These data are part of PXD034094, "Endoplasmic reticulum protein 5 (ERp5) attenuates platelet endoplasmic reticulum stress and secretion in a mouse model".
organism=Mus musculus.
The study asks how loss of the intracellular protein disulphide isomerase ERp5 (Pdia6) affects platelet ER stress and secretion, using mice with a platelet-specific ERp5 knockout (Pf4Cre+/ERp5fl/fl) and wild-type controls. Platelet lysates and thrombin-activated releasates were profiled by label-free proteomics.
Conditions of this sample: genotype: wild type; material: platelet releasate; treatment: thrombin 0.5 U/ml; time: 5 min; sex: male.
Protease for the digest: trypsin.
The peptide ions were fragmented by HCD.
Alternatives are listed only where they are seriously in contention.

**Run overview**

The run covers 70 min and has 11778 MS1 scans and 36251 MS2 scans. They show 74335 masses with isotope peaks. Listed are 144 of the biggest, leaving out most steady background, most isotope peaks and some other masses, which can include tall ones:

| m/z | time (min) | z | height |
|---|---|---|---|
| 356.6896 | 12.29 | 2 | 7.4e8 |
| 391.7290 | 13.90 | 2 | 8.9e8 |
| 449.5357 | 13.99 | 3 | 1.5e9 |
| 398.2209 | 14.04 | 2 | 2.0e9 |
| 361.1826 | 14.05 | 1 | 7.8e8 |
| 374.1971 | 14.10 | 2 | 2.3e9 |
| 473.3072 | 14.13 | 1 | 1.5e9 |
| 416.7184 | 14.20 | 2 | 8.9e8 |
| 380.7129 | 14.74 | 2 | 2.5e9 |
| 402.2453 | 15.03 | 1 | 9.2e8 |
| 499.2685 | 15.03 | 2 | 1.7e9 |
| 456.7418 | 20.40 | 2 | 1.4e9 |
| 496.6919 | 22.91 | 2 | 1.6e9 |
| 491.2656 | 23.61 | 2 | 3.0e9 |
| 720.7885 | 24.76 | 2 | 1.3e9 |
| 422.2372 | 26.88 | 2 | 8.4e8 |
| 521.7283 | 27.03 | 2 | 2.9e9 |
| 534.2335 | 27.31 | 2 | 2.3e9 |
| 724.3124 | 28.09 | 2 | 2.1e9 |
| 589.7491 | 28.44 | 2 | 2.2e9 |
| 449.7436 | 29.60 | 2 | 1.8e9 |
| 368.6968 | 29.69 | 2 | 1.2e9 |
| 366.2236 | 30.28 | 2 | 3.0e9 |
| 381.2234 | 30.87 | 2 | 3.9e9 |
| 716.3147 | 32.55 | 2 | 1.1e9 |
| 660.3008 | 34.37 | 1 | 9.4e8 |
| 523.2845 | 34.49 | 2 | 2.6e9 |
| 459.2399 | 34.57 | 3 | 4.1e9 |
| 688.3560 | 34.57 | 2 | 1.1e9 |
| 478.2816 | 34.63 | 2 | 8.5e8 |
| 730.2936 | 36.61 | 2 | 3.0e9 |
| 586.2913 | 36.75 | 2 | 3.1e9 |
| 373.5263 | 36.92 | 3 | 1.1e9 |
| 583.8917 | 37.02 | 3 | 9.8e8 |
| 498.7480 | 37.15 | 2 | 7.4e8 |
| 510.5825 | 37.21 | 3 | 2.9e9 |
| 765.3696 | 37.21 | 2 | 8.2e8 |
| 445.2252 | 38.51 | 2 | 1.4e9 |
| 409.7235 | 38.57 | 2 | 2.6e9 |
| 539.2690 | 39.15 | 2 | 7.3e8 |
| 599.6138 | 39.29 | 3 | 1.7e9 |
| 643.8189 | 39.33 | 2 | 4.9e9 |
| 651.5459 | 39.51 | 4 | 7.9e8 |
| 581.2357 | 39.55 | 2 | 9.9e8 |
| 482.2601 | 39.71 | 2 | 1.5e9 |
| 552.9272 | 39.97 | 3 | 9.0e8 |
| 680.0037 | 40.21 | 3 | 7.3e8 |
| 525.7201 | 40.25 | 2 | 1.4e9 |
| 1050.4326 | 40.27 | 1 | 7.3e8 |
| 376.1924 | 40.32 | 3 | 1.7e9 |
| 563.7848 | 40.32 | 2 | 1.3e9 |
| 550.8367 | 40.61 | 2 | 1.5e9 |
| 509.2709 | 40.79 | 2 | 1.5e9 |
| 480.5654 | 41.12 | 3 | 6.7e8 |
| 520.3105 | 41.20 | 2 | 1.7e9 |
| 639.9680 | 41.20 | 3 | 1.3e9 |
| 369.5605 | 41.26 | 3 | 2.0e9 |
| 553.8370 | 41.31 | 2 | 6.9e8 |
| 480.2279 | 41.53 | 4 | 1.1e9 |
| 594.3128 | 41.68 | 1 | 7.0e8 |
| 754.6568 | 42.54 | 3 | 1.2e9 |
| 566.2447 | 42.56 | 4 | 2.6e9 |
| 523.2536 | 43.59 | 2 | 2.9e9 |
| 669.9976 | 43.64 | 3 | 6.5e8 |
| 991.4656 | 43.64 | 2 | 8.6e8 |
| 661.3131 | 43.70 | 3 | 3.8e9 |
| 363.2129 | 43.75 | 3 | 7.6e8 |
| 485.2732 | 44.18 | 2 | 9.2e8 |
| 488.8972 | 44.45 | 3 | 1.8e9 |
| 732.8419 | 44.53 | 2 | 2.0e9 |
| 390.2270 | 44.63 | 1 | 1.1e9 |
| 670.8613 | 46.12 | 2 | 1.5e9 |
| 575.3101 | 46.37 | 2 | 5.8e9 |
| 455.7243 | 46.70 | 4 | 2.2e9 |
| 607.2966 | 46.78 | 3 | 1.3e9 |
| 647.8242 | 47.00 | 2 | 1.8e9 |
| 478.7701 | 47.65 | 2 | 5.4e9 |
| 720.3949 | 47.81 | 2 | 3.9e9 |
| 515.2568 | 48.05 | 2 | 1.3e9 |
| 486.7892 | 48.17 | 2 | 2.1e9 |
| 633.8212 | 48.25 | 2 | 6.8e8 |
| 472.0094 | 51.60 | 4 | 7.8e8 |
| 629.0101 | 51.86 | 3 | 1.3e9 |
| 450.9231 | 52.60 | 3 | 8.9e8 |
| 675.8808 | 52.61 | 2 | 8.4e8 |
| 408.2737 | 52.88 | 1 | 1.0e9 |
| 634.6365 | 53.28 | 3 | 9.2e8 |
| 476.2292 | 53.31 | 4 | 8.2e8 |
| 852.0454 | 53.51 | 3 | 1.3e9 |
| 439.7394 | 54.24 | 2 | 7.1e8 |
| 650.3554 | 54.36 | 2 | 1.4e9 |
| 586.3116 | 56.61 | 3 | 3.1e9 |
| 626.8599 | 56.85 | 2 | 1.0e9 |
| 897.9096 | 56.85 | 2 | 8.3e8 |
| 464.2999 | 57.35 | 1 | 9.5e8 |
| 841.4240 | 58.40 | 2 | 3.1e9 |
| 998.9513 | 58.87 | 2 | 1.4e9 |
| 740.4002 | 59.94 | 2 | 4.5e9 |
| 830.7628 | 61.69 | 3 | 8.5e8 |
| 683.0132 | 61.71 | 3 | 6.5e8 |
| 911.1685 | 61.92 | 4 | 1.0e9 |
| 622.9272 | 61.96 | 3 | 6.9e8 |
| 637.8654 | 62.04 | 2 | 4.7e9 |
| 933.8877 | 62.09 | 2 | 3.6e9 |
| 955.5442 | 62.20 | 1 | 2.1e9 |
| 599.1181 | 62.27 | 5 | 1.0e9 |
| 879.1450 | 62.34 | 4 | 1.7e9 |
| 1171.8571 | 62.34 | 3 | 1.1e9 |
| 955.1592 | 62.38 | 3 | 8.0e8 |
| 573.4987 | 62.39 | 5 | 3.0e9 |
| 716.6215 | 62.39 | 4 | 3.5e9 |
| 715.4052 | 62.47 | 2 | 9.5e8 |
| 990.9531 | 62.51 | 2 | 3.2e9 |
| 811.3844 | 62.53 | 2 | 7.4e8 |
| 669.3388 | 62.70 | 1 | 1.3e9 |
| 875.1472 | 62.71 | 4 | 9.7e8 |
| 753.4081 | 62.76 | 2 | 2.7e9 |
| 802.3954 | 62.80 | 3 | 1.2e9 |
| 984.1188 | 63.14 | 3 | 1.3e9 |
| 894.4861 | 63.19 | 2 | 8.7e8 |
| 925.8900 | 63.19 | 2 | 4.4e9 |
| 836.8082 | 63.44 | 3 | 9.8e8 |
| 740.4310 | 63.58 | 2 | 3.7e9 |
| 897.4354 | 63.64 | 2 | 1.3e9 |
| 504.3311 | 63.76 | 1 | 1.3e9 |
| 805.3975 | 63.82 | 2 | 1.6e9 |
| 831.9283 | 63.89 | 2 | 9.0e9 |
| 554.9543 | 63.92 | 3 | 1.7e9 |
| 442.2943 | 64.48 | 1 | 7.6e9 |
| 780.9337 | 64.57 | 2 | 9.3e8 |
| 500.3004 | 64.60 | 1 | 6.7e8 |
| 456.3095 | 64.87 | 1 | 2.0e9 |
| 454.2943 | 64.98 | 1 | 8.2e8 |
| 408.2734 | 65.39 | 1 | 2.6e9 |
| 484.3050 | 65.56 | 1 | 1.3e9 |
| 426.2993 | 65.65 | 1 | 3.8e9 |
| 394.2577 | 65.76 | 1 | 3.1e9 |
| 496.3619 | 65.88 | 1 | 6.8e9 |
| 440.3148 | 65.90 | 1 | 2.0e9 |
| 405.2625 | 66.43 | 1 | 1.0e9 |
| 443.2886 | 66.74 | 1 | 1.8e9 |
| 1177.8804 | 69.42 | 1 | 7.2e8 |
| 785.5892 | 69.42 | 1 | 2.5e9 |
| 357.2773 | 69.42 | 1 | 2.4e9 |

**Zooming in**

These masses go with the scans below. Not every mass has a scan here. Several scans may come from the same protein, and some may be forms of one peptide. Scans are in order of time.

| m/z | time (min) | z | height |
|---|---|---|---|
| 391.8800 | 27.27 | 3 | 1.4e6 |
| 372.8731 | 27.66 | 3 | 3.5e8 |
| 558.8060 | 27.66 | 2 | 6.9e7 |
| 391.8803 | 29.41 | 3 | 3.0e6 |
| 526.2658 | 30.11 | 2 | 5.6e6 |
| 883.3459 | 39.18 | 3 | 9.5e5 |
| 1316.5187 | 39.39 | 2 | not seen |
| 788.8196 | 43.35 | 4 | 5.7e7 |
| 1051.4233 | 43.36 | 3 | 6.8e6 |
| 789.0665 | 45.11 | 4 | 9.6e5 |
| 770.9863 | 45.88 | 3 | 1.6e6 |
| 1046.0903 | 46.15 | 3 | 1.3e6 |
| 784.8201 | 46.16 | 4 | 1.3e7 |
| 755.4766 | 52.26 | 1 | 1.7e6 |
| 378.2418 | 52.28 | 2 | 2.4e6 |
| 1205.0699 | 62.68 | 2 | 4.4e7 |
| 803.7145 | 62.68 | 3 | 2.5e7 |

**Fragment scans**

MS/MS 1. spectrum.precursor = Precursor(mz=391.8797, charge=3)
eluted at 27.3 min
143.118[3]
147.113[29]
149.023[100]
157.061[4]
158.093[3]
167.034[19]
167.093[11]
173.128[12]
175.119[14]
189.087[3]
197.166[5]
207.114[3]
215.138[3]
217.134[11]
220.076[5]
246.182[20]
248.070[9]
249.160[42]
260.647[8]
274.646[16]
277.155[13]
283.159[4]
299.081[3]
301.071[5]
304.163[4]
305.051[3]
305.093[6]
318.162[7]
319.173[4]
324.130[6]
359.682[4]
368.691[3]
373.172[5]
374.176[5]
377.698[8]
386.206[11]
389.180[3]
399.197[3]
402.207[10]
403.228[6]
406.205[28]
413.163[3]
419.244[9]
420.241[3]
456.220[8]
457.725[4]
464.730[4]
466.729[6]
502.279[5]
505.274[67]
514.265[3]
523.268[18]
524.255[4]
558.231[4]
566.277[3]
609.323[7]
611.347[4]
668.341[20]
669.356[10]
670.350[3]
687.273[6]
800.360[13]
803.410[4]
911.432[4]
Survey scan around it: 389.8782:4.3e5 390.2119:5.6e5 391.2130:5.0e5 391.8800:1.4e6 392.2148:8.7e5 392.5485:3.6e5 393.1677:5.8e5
Possible identities:
1. KIEH[Carbamidomethyl]SFEVK (0.90)
Source protein: Pregnancy zone protein (Pzp, Q61838)
Assignments:
ion	m/z
y1	147.113
y2	246.182
b4-NH3++	274.646
b4++	283.159
b5-NH3++	318.162
prec-NH3+++	386.206
y6++	402.207
b7-NH3++	456.220
y7-H2O++	457.725
b7++	464.730
y7++	466.729
b8++	514.265
y8++	523.268
internal-EH[Carbamidomethyl]SF	558.231
y5	609.323
y6	803.410
b7-NH3	911.432

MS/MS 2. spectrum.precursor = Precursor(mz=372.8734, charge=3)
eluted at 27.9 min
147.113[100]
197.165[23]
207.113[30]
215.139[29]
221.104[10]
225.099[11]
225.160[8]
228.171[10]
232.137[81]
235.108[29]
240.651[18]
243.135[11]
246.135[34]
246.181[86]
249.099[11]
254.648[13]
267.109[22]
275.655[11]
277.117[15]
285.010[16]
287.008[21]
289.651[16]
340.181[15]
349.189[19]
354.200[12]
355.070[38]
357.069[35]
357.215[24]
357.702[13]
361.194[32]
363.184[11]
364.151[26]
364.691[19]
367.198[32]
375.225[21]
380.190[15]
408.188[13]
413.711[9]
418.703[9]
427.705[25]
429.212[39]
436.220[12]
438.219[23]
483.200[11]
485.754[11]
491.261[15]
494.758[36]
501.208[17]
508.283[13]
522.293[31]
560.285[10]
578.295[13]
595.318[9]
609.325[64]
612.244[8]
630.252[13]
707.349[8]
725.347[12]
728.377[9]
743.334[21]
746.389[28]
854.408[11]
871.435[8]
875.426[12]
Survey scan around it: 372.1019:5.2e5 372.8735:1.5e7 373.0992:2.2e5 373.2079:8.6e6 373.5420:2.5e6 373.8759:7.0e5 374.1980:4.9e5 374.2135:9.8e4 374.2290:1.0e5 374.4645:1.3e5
Against scan 1, the neutral mass is about 57.02 Da lighter. Recurring here: that scan's y1, y2 and y5. Shifted by that mass, divided by the ion's charge: scan 1's b4++ to 254.648, b7++ to 436.220, b8++ to 485.754, y6 to 746.389, y7++ to 438.219.
Possible identities:
1. KIEHSFEVK (0.99)
Source protein: Pregnancy zone protein (Pzp, Q61838)
Assignments:
ion	m/z
y1	147.113
internal-SF-CO	207.113
internal-IE-CO	215.139
internal-HS	225.099
b2-NH3	225.160
y2-H2O	228.171
internal-SF	235.108
internal-IE	243.135
b4-NH3++	246.135
y2	246.181
internal-EH-H2O	249.099
b4++	254.648
internal-EH	267.109
internal-FE	277.117
b5-NH3++	289.651
b3-NH3	354.200
y3-H2O	357.215
b6-NH3++	363.184
internal-SFE	364.151
y6-H2O++	364.691
prec-NH3+++	367.198
y3	375.225
internal-IEH	380.190
b7-NH3++	427.705
y7-H2O++	429.212
b7++	436.220
y7++	438.219
b8++	485.754
b4-NH3	491.261
y8++	494.758
internal-EHSF	501.208
b4	508.283
y4	522.293
b5-NH3	578.295
b5	595.318
y5	609.325
y6-H2O	728.377
y6	746.389
b7-NH3	854.408
b7	871.435
y7	875.426

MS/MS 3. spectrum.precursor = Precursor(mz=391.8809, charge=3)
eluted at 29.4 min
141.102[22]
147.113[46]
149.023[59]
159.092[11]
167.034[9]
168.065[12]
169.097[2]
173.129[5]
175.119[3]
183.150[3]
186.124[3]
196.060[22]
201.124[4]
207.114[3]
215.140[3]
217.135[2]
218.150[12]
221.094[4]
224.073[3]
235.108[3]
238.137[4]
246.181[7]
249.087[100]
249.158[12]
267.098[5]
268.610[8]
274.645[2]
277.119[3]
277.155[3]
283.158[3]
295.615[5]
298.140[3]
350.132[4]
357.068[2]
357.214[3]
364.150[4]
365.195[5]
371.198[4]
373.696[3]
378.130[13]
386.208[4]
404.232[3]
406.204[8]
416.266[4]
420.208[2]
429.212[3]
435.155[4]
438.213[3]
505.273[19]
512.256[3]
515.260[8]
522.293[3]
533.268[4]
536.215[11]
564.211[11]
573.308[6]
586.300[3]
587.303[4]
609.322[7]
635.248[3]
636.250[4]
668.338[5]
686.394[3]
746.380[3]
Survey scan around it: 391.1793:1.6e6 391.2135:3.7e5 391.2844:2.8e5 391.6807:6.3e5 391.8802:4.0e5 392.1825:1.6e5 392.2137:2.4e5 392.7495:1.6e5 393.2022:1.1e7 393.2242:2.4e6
Same precursor as scan 1, but 2 min later. A modification may sit on another residue here, which would move the fragments between the two sites. Shared peaks include that scan's b4++, y1, y2 and y5.
Possible identities:
1. K[Carbamidomethyl]IEHSFEVK (0.75)
2. [Carbamidomethyl]-KIEHSFEVK (0.15)
Source protein: Pregnancy zone protein (Pzp, Q61838)
Assignments for the leading candidate:
ion	m/z
b2-H2O++	141.102
y1	147.113
y2	246.181
b4-NH3++	274.645
b4++	283.158
y3-H2O	357.214
internal-SFE	364.150
y6++	373.696
prec-NH3+++	386.208
y7-H2O++	429.212
y7++	438.213
y4-NH3	505.273
y4	522.293
y5	609.322
y6	746.380

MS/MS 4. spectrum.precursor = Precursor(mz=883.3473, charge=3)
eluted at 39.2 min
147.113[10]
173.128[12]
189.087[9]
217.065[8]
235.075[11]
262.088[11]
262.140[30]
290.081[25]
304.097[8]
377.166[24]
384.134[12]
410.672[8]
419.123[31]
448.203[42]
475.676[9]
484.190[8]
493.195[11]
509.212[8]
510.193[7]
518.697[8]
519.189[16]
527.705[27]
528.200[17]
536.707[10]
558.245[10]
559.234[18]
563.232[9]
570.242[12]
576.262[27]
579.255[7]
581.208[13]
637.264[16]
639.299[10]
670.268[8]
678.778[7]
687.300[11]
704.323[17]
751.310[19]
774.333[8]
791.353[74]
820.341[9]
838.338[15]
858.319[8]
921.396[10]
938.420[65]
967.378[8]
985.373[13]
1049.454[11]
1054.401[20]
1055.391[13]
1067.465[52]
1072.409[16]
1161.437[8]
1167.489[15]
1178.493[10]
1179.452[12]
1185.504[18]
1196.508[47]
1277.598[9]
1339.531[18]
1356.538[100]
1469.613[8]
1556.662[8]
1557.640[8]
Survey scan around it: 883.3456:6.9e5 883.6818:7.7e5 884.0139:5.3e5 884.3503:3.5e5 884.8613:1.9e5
Possible identities:
1. STC[Carbamidomethyl]H[Oxidation]NQNSM[Oxidation]SIC[Carbamidomethyl]EEFSQQADDK (0.70)
Source protein: Pregnancy zone protein (Pzp, Q61838), if the peptide is right
Assignments:
ion	m/z
y1	147.113
b2	189.087
internal-SM[Oxidation]-H2O	217.065
internal-SM[Oxidation]	235.075
internal-TC[Carbamidomethyl]	262.088
y2	262.140
internal-C[Carbamidomethyl]E	290.081
y3	377.166
internal-C[Carbamidomethyl]EE	419.123
y4	448.203
internal-EEFS	493.195
y5-NH3	559.234
y5	576.262
b10-H2O++	581.208
y11++	678.778
y6-NH3	687.300
y6	704.323
y7-NH3	774.333
y7	791.353
b7	858.319
y8-NH3	921.396
y8	938.420
y9-H2O	1049.454
y9	1067.465
y10-H2O	1178.493
y10	1196.508
y11	1356.538
y12	1469.613
y13	1556.662

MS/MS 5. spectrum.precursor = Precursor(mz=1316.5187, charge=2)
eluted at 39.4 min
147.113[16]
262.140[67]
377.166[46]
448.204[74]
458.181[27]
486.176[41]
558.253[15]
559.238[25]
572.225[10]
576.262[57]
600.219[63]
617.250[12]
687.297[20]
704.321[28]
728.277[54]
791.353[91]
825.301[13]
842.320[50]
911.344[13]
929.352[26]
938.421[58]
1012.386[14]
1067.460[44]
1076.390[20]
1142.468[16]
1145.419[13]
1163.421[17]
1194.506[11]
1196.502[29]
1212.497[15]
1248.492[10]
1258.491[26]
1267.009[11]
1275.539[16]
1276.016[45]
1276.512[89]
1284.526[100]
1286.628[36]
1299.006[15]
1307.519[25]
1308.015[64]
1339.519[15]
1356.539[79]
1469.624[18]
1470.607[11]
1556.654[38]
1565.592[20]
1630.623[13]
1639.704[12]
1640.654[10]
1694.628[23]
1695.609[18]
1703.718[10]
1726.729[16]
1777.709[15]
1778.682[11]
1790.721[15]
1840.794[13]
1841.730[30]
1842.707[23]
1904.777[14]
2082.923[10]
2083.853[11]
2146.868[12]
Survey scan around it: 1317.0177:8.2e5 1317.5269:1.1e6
Possible identities:
1. STC[Carbamidomethyl]HNQNSM[Oxidation]SIC[Carbamidomethyl]EEFSQQADDK (0.99)
Source protein: Pregnancy zone protein (Pzp, Q61838)
Assignments:
ion	m/z
y1	147.113
y2	262.140
y3	377.166
y4	448.204
a4	458.181
b4	486.176
y5-H2O	558.253
y5-NH3	559.238
a5	572.225
y5	576.262
b5	600.219
y6-NH3	687.297
y6	704.321
b6	728.277
y7	791.353
b7-NH3	825.301
b7	842.320
b8-H2O	911.344
b8	929.352
y8	938.421
b9-CH4SO	1012.386
y9	1067.460
b9	1076.390
y19++	1142.468
b10-H2O	1145.419
b10	1163.421
y10	1196.502
b11-H2O	1258.491
b11	1276.512
prec-CH4SO++	1284.526
prec-H2O++	1307.519
prec-NH3++	1308.015
y11-NH3	1339.519
y11	1356.539
y12	1469.624
y13	1556.654
b13	1565.592
b14-CH4SO	1630.623
b14	1694.628
y15-CH4SO	1726.729
y15	1790.721
y16	1904.777
y18	2146.868

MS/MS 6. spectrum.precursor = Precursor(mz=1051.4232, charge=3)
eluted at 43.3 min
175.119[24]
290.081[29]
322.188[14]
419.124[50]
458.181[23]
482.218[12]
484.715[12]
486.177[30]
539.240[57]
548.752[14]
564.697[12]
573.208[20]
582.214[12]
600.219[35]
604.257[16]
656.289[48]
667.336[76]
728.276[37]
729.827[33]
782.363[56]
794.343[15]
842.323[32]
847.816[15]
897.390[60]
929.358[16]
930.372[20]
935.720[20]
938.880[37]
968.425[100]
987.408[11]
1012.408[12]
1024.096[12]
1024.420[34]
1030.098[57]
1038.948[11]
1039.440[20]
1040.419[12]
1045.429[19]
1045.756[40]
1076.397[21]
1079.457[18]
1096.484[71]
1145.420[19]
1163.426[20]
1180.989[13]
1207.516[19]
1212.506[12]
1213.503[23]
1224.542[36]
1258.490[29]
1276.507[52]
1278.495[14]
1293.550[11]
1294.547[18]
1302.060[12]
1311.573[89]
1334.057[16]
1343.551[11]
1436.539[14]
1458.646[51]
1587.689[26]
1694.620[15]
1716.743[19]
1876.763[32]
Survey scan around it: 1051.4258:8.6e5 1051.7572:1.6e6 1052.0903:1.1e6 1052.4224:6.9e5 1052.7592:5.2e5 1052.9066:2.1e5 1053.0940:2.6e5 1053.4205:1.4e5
Relative to scan 5, the neutral mass is about 520.22 Da heavier. The peaks in common include that scan's b5, b6, b7, b8, b9, b10, b11 and b14. Shifted by that mass: that scan's y1 to 667.336 (y5 here), y2 to 782.363 (y6 here), y3 to 897.390 (y7 here), y4 to 968.425 (y8 here), y5 to 1096.484 (y9 here).
Possible identities:
1. STC[Carbamidomethyl]HNQNSM[Oxidation]SIC[Carbamidomethyl]EEFSQQADDKGC[Carbamidomethyl]FR (0.99)
Source protein: Pregnancy zone protein (Pzp, Q61838)
Assignments:
ion	m/z
y1	175.119
internal-C[Carbamidomethyl]E	290.081
y2	322.188
internal-C[Carbamidomethyl]EE	419.124
a4	458.181
y3	482.218
y8++	484.715
b4	486.177
y4	539.240
y9++	548.752
b10-H2O++	573.208
b10++	582.214
b5	600.219
y10-NH3++	604.257
y11++	656.289
y5	667.336
b6	728.276
y12++	729.827
y6	782.363
y13++	794.343
b7	842.323
b14++	847.816
y7	897.390
b8	929.358
y15-NH3++	930.372
y15++	938.880
y8	968.425
prec-CH4SO+++	1030.098
y17++	1038.948
prec-H2O+++	1045.429
prec-NH3+++	1045.756
b9	1076.397
y9-NH3	1079.457
y9	1096.484
b10-H2O	1145.420
b10	1163.426
y10-NH3	1207.516
b11-CH4SO	1212.506
y10	1224.542
b11-H2O	1258.490
b11	1276.507
y11-NH3	1294.547
y11	1311.573
y22++	1334.057
b12	1436.539
y12	1458.646
y13	1587.689
b14	1694.620
y14	1716.743
y15	1876.763

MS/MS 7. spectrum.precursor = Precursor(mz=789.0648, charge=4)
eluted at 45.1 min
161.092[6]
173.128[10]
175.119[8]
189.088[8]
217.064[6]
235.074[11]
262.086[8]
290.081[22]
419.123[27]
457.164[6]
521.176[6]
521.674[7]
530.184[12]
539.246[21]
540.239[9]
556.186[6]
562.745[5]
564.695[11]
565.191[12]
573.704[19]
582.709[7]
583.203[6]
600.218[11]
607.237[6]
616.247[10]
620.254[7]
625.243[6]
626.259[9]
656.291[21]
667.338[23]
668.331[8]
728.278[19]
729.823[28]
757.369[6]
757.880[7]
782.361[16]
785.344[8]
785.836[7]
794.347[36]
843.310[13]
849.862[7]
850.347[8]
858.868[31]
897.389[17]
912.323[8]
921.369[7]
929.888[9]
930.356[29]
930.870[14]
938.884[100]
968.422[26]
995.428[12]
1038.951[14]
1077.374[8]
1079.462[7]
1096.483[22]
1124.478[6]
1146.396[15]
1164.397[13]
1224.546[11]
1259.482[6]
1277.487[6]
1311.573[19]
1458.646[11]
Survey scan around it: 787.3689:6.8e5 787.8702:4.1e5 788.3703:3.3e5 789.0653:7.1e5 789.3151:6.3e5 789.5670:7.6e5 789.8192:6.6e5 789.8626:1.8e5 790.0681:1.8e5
Relative to scan 6, the neutral mass is about 0.98 Da heavier. Recurring here: scan 6's y10, y11, y11++, y12, y12++, y13++, y15++ and y17++. Shifted by that mass, divided by the ion's charge: scan 6's b7 to 843.310, b9 to 1077.374, b10 to 1164.397, b10++ to 582.709, b11 to 1277.487.
Possible identities:
1. STC[Carbamidomethyl]HNQN[Deamidated]SM[Oxidation]SIC[Carbamidomethyl]EEFSQQADDKGC[Carbamidomethyl]FR (0.95)
Source protein: Pregnancy zone protein (Pzp, Q61838)
Assignments:
ion	m/z
a2	161.092
y1	175.119
b2	189.088
internal-SM[Oxidation]-H2O	217.064
internal-SM[Oxidation]	235.074
internal-TC[Carbamidomethyl]	262.086
internal-C[Carbamidomethyl]E	290.081
internal-C[Carbamidomethyl]EE	419.123
b8-NH3++	457.164
b9-H2O++	530.184
y4	539.246
y9-NH3++	540.239
b10-H2O++	573.704
b10++	582.709
b5	600.218
y15+++	626.259
y11++	656.291
y5	667.338
b6	728.278
y12++	729.823
y6	782.361
y13-H2O++	785.344
y13-NH3++	785.836
y13++	794.347
b7	843.310
y14-H2O++	849.862
y14-NH3++	850.347
y14++	858.868
y7	897.389
b8-H2O	912.323
y15-H2O++	929.888
y15++	938.884
y8	968.422
y16++	995.428
y17++	1038.951
b9	1077.374
y9-NH3	1079.462
y9	1096.483
b10-H2O	1146.396
b10	1164.397
y10	1224.546
b11-H2O	1259.482
b11	1277.487
y11	1311.573
y12	1458.646

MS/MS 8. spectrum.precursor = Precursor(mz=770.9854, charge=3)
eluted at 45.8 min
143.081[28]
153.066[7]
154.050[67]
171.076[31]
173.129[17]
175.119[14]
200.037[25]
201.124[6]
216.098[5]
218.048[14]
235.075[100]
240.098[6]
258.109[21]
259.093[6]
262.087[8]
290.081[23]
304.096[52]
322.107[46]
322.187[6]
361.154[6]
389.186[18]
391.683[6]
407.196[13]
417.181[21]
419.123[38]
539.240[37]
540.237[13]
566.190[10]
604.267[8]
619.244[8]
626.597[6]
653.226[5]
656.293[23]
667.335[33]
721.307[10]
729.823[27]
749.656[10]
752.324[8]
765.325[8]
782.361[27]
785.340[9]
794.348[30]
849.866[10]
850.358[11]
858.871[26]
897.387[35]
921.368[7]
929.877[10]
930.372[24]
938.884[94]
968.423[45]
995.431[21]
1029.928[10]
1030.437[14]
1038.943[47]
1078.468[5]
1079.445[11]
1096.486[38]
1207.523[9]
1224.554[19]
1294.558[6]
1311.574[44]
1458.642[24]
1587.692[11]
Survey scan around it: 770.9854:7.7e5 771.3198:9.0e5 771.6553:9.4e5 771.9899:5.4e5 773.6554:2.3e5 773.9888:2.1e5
Compared with scan 6, the neutral mass is about 841.31 Da lighter. The peaks in common include scan 6's y11, y11++, y12, y12++, y13, y13++, y15++ and y17++. Moved by the same mass: scan 6's b10 to 322.107 (b3 here).
Possible identities:
1. SM[Oxidation]SIC[Carbamidomethyl]EEFSQQADDKGC[Carbamidomethyl]FR (0.99)
Source protein: Pregnancy zone protein (Pzp, Q61838)
Assignments:
ion	m/z
b2-CH4SO	171.076
internal-SI-CO	173.129
y1	175.119
internal-SI	201.124
internal-SQ	216.098
b2	235.075
b3-CH4SO	258.109
internal-EE	259.093
internal-C[Carbamidomethyl]E-CO	262.087
internal-C[Carbamidomethyl]E	290.081
b3-H2O	304.096
b3	322.107
y2	322.187
internal-SIC[Carbamidomethyl]	361.154
y6++	391.683
b4-H2O	417.181
internal-C[Carbamidomethyl]EE	419.123
y4	539.240
y9-NH3++	540.237
internal-C[Carbamidomethyl]EEF	566.190
y10-NH3++	604.267
y11++	656.293
y5	667.335
y12-NH3++	721.307
y12++	729.823
prec-CH4SO+++	749.656
y6	782.361
y13-H2O++	785.340
y13++	794.348
y14-H2O++	849.866
y14-NH3++	850.358
y14++	858.871
y7	897.387
y15-H2O++	929.877
y15-NH3++	930.372
y15++	938.884
y8	968.423
y16++	995.431
y17-H2O++	1029.928
y17-NH3++	1030.437
y17++	1038.943
y9-H2O	1078.468
y9	1096.486
y10-NH3	1207.523
y10	1224.554
y11-NH3	1294.558
y11	1311.574
y12	1458.642
y13	1587.692

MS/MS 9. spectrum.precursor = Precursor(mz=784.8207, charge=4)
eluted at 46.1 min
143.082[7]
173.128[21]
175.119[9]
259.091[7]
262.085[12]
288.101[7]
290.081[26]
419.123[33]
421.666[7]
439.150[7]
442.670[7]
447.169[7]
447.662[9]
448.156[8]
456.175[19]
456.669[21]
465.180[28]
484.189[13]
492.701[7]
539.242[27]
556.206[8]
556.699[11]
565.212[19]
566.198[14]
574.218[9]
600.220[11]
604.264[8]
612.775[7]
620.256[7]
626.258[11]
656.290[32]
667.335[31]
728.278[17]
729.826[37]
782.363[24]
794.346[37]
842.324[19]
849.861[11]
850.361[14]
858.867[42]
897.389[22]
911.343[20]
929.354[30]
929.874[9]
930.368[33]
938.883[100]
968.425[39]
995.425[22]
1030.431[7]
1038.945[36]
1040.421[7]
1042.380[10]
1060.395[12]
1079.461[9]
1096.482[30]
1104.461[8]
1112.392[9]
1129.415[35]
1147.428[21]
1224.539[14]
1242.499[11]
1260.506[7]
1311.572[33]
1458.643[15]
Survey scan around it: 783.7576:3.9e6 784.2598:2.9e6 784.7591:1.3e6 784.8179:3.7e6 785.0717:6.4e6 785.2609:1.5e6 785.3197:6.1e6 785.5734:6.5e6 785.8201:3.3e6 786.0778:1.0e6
Against scan 6, this peptide measures about 15.99 Da lighter. Recurring here: that scan's y10, y11, y11++, y12, y12++, y13++, y15++ and y17++. Shifted by that mass, divided by the ion's charge: that scan's b9 to 1060.395, b10 to 1147.428, b10++ to 574.218, b11 to 1260.506.
Possible identities:
1. STC[Carbamidomethyl]HNQNSMSIC[Carbamidomethyl]EEFSQQADDKGC[Carbamidomethyl]FR (0.99)
Source protein: Pregnancy zone protein (Pzp, Q61838)
Assignments:
ion	m/z
y1	175.119
internal-EE	259.091
internal-TC[Carbamidomethyl]	262.085
internal-C[Carbamidomethyl]E	290.081
internal-C[Carbamidomethyl]EE	419.123
b7++	421.666
b8-H2O++	456.175
b8-NH3++	456.669
b8++	465.180
y4	539.242
b10-H2O++	565.212
b10++	574.218
b5	600.220
y10-NH3++	604.264
y10++	612.775
y15+++	626.258
y11++	656.290
y5	667.335
b6	728.278
y12++	729.826
y6	782.363
y13++	794.346
b7	842.324
y14-H2O++	849.861
y14-NH3++	850.361
y14++	858.867
y7	897.389
b8-H2O	911.343
b8	929.354
y15-H2O++	929.874
y15-NH3++	930.368
y15++	938.883
y8	968.425
y16++	995.425
y17-NH3++	1030.431
y17++	1038.945
b9-H2O	1042.380
b9	1060.395
y9-NH3	1079.461
y9	1096.482
y18++	1104.461
b10-H2O	1129.415
b10	1147.428
y10	1224.539
b11-H2O	1242.499
b11	1260.506
y11	1311.572
y12	1458.643

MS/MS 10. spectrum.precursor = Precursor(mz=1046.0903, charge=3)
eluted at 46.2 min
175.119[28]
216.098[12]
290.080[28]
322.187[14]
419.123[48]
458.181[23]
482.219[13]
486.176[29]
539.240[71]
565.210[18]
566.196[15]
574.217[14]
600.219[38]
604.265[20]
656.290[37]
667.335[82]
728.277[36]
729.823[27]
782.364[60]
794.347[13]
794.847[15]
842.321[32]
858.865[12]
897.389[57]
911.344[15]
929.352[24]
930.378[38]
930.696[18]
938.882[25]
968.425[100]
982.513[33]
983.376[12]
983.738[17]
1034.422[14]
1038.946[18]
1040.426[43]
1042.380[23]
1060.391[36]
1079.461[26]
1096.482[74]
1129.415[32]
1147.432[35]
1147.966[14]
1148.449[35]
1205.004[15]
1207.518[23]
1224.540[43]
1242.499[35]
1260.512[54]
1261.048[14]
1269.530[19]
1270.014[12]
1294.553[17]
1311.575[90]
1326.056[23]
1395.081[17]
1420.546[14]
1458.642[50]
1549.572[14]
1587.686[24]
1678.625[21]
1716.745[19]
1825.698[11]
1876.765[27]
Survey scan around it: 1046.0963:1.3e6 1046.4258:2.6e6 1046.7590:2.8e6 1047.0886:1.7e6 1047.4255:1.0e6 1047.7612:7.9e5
The same neutral mass as scan 9, in a different charge state and at about the same time. Shared peaks include that scan's y11, y11++, y12, y12++, y13++, y14++, y15++ and y17++.
Possible identities:
1. STC[Carbamidomethyl]HNQNSMSIC[Carbamidomethyl]EEFSQQADDKGC[Carbamidomethyl]FR (0.99)
Source protein: Pregnancy zone protein (Pzp, Q61838)
Assignments:
ion	m/z
y1	175.119
internal-SQ	216.098
internal-C[Carbamidomethyl]E	290.080
y2	322.187
internal-C[Carbamidomethyl]EE	419.123
a4	458.181
y3	482.219
b4	486.176
y4	539.240
b10-H2O++	565.210
b10++	574.217
b5	600.219
y10-NH3++	604.265
y11++	656.290
y5	667.335
b6	728.277
y12++	729.823
y6	782.364
y13++	794.347
y13++ isotope	794.847
b7	842.321
y14++	858.865
y7	897.389
b8-H2O	911.344
b8	929.352
y15-NH3++	930.378
y15++	938.882
y8	968.425
y17++	1038.946
prec-NH3+++	1040.426
b9-H2O	1042.380
b9	1060.391
y9-NH3	1079.461
y9	1096.482
b10-H2O	1129.415
b10	1147.432
y19++	1147.966
y20++	1205.004
y10-NH3	1207.518
y10	1224.540
b11-H2O	1242.499
b11	1260.512
y11-NH3	1294.553
y11	1311.575
y22++	1326.056
b12	1420.546
y12	1458.642
b13	1549.572
y13	1587.686
b14	1678.625
y14	1716.745
b15	1825.698
y15	1876.765

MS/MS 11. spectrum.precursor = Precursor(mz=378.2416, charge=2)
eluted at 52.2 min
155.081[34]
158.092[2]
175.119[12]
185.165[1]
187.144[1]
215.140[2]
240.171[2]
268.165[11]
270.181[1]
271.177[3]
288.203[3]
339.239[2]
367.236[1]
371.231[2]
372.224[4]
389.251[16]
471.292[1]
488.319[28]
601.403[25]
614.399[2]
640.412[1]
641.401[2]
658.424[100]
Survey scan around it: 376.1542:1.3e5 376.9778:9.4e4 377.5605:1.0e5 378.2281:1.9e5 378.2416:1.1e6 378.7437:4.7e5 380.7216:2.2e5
Possible identities:
1. PGLVTLR (0.99)
Source protein: Pregnancy zone protein (Pzp, Q61838) (or a close relative)
Assignments:
ion	m/z
b2	155.081
y1-NH3	158.092
y1	175.119
internal-TL-CO	187.144
internal-TL	215.140
a3	240.171
b3	268.165
internal-GLV	270.181
y2-NH3	271.177
y2	288.203
a4	339.239
b4	367.236
internal-GLVT	371.231
y3-NH3	372.224
y3	389.251
y4-NH3	471.292
y4	488.319
y5	601.403
y6-H2O	640.412
y6-NH3	641.401
y6	658.424

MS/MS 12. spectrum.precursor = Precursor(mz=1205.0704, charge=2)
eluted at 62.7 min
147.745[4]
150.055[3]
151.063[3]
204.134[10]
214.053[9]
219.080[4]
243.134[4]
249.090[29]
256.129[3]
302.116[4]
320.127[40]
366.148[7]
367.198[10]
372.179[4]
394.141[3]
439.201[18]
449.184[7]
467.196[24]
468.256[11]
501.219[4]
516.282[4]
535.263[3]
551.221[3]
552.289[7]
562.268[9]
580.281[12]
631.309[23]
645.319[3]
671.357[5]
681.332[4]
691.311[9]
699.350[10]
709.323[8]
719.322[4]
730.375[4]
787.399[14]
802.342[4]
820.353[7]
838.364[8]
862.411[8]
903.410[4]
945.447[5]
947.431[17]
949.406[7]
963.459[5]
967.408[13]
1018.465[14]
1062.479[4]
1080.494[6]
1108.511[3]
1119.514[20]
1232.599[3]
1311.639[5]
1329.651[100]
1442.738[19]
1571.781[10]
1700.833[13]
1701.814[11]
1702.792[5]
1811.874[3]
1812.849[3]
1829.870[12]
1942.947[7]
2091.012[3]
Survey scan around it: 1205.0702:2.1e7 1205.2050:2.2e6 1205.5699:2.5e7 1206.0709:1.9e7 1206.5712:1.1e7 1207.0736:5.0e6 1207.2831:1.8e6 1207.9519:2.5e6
Possible identities:
1. TM[Oxidation]AFLEEELPITAC[Carbamidomethyl]GVYTYGK (0.99)
Source protein: Pregnancy zone protein (Pzp, Q61838)
Assignments:
ion	m/z
y2	204.134
internal-M[Oxidation]A	219.080
internal-LE	243.134
b2	249.090
b3-CH4SO	256.129
b3-H2O	302.116
b3	320.127
internal-M[Oxidation]AF	366.148
y3	367.198
internal-LEE	372.179
a4	439.201
b4-H2O	449.184
b4	467.196
internal-LEEE	501.219
b5-CH4SO	516.282
a5	552.289
b5-H2O	562.268
b5	580.281
y5	631.309
a6	681.332
b6-H2O	691.311
b6	709.323
y6	730.375
y7	787.399
b7-H2O	820.353
b7	838.364
b8-CH4SO	903.410
y8	947.431
b8-H2O	949.406
y17-NH3++	963.459
b8	967.408
y9	1018.465
b9-H2O	1062.479
b9	1080.494
y10	1119.514
y11	1232.599
y12-H2O	1311.639
y12	1329.651
y13	1442.738
y14	1571.781
y15	1700.833
y16-NH3	1812.849
y16	1829.870
y17	1942.947

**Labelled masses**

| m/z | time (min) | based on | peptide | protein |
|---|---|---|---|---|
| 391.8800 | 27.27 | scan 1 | KIEH[Carbamidomethyl]SFEVK | Pzp |
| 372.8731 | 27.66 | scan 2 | KIEHSFEVK | Pzp |
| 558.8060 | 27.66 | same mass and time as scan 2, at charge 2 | KIEHSFEVK | Pzp |
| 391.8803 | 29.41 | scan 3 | K[Carbamidomethyl]IEHSFEVK (site uncertain) | Pzp |
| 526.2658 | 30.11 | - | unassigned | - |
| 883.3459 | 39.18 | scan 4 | STC[Carbamidomethyl]H[Oxidation]NQNSM[Oxidation]SIC[Carbamidomethyl]EEFSQQADDK (uncertain) | Pzp, if the peptide is right |
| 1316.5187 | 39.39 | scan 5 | STC[Carbamidomethyl]HNQNSM[Oxidation]SIC[Carbamidomethyl]EEFSQQADDK | Pzp |
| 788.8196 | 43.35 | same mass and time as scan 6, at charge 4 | STC[Carbamidomethyl]HNQNSM[Oxidation]SIC[Carbamidomethyl]EEFSQQADDKGC[Carbamidomethyl]FR | Pzp |
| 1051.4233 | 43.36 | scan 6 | STC[Carbamidomethyl]HNQNSM[Oxidation]SIC[Carbamidomethyl]EEFSQQADDKGC[Carbamidomethyl]FR | Pzp |
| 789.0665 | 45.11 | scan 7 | STC[Carbamidomethyl]HNQN[Deamidated]SM[Oxidation]SIC[Carbamidomethyl]EEFSQQADDKGC[Carbamidomethyl]FR | Pzp |
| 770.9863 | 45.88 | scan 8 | SM[Oxidation]SIC[Carbamidomethyl]EEFSQQADDKGC[Carbamidomethyl]FR | Pzp |
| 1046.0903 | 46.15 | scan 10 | STC[Carbamidomethyl]HNQNSMSIC[Carbamidomethyl]EEFSQQADDKGC[Carbamidomethyl]FR | Pzp |
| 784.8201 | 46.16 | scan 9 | STC[Carbamidomethyl]HNQNSMSIC[Carbamidomethyl]EEFSQQADDKGC[Carbamidomethyl]FR | Pzp |
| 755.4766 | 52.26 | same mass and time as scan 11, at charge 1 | PGLVTLR | Pzp (or a close relative) |
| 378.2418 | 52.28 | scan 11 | PGLVTLR | Pzp (or a close relative) |
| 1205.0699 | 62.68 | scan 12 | TM[Oxidation]AFLEEELPITAC[Carbamidomethyl]GVYTYGK | Pzp |
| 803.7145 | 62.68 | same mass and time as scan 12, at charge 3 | TM[Oxidation]AFLEEELPITAC[Carbamidomethyl]GVYTYGK | Pzp |

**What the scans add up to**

- Scans 1, 2, 3, 5, 6, 7, 8, 9, 10, 11 and 12: 6 peptides of Pregnancy zone protein (Pzp, Q61838). These scans cover residues 212-220, 236-256, 259-265 and 275-300 of its 1495 residues. 1 of the peptides could also come from a close relative. Scan 4 may belong here too.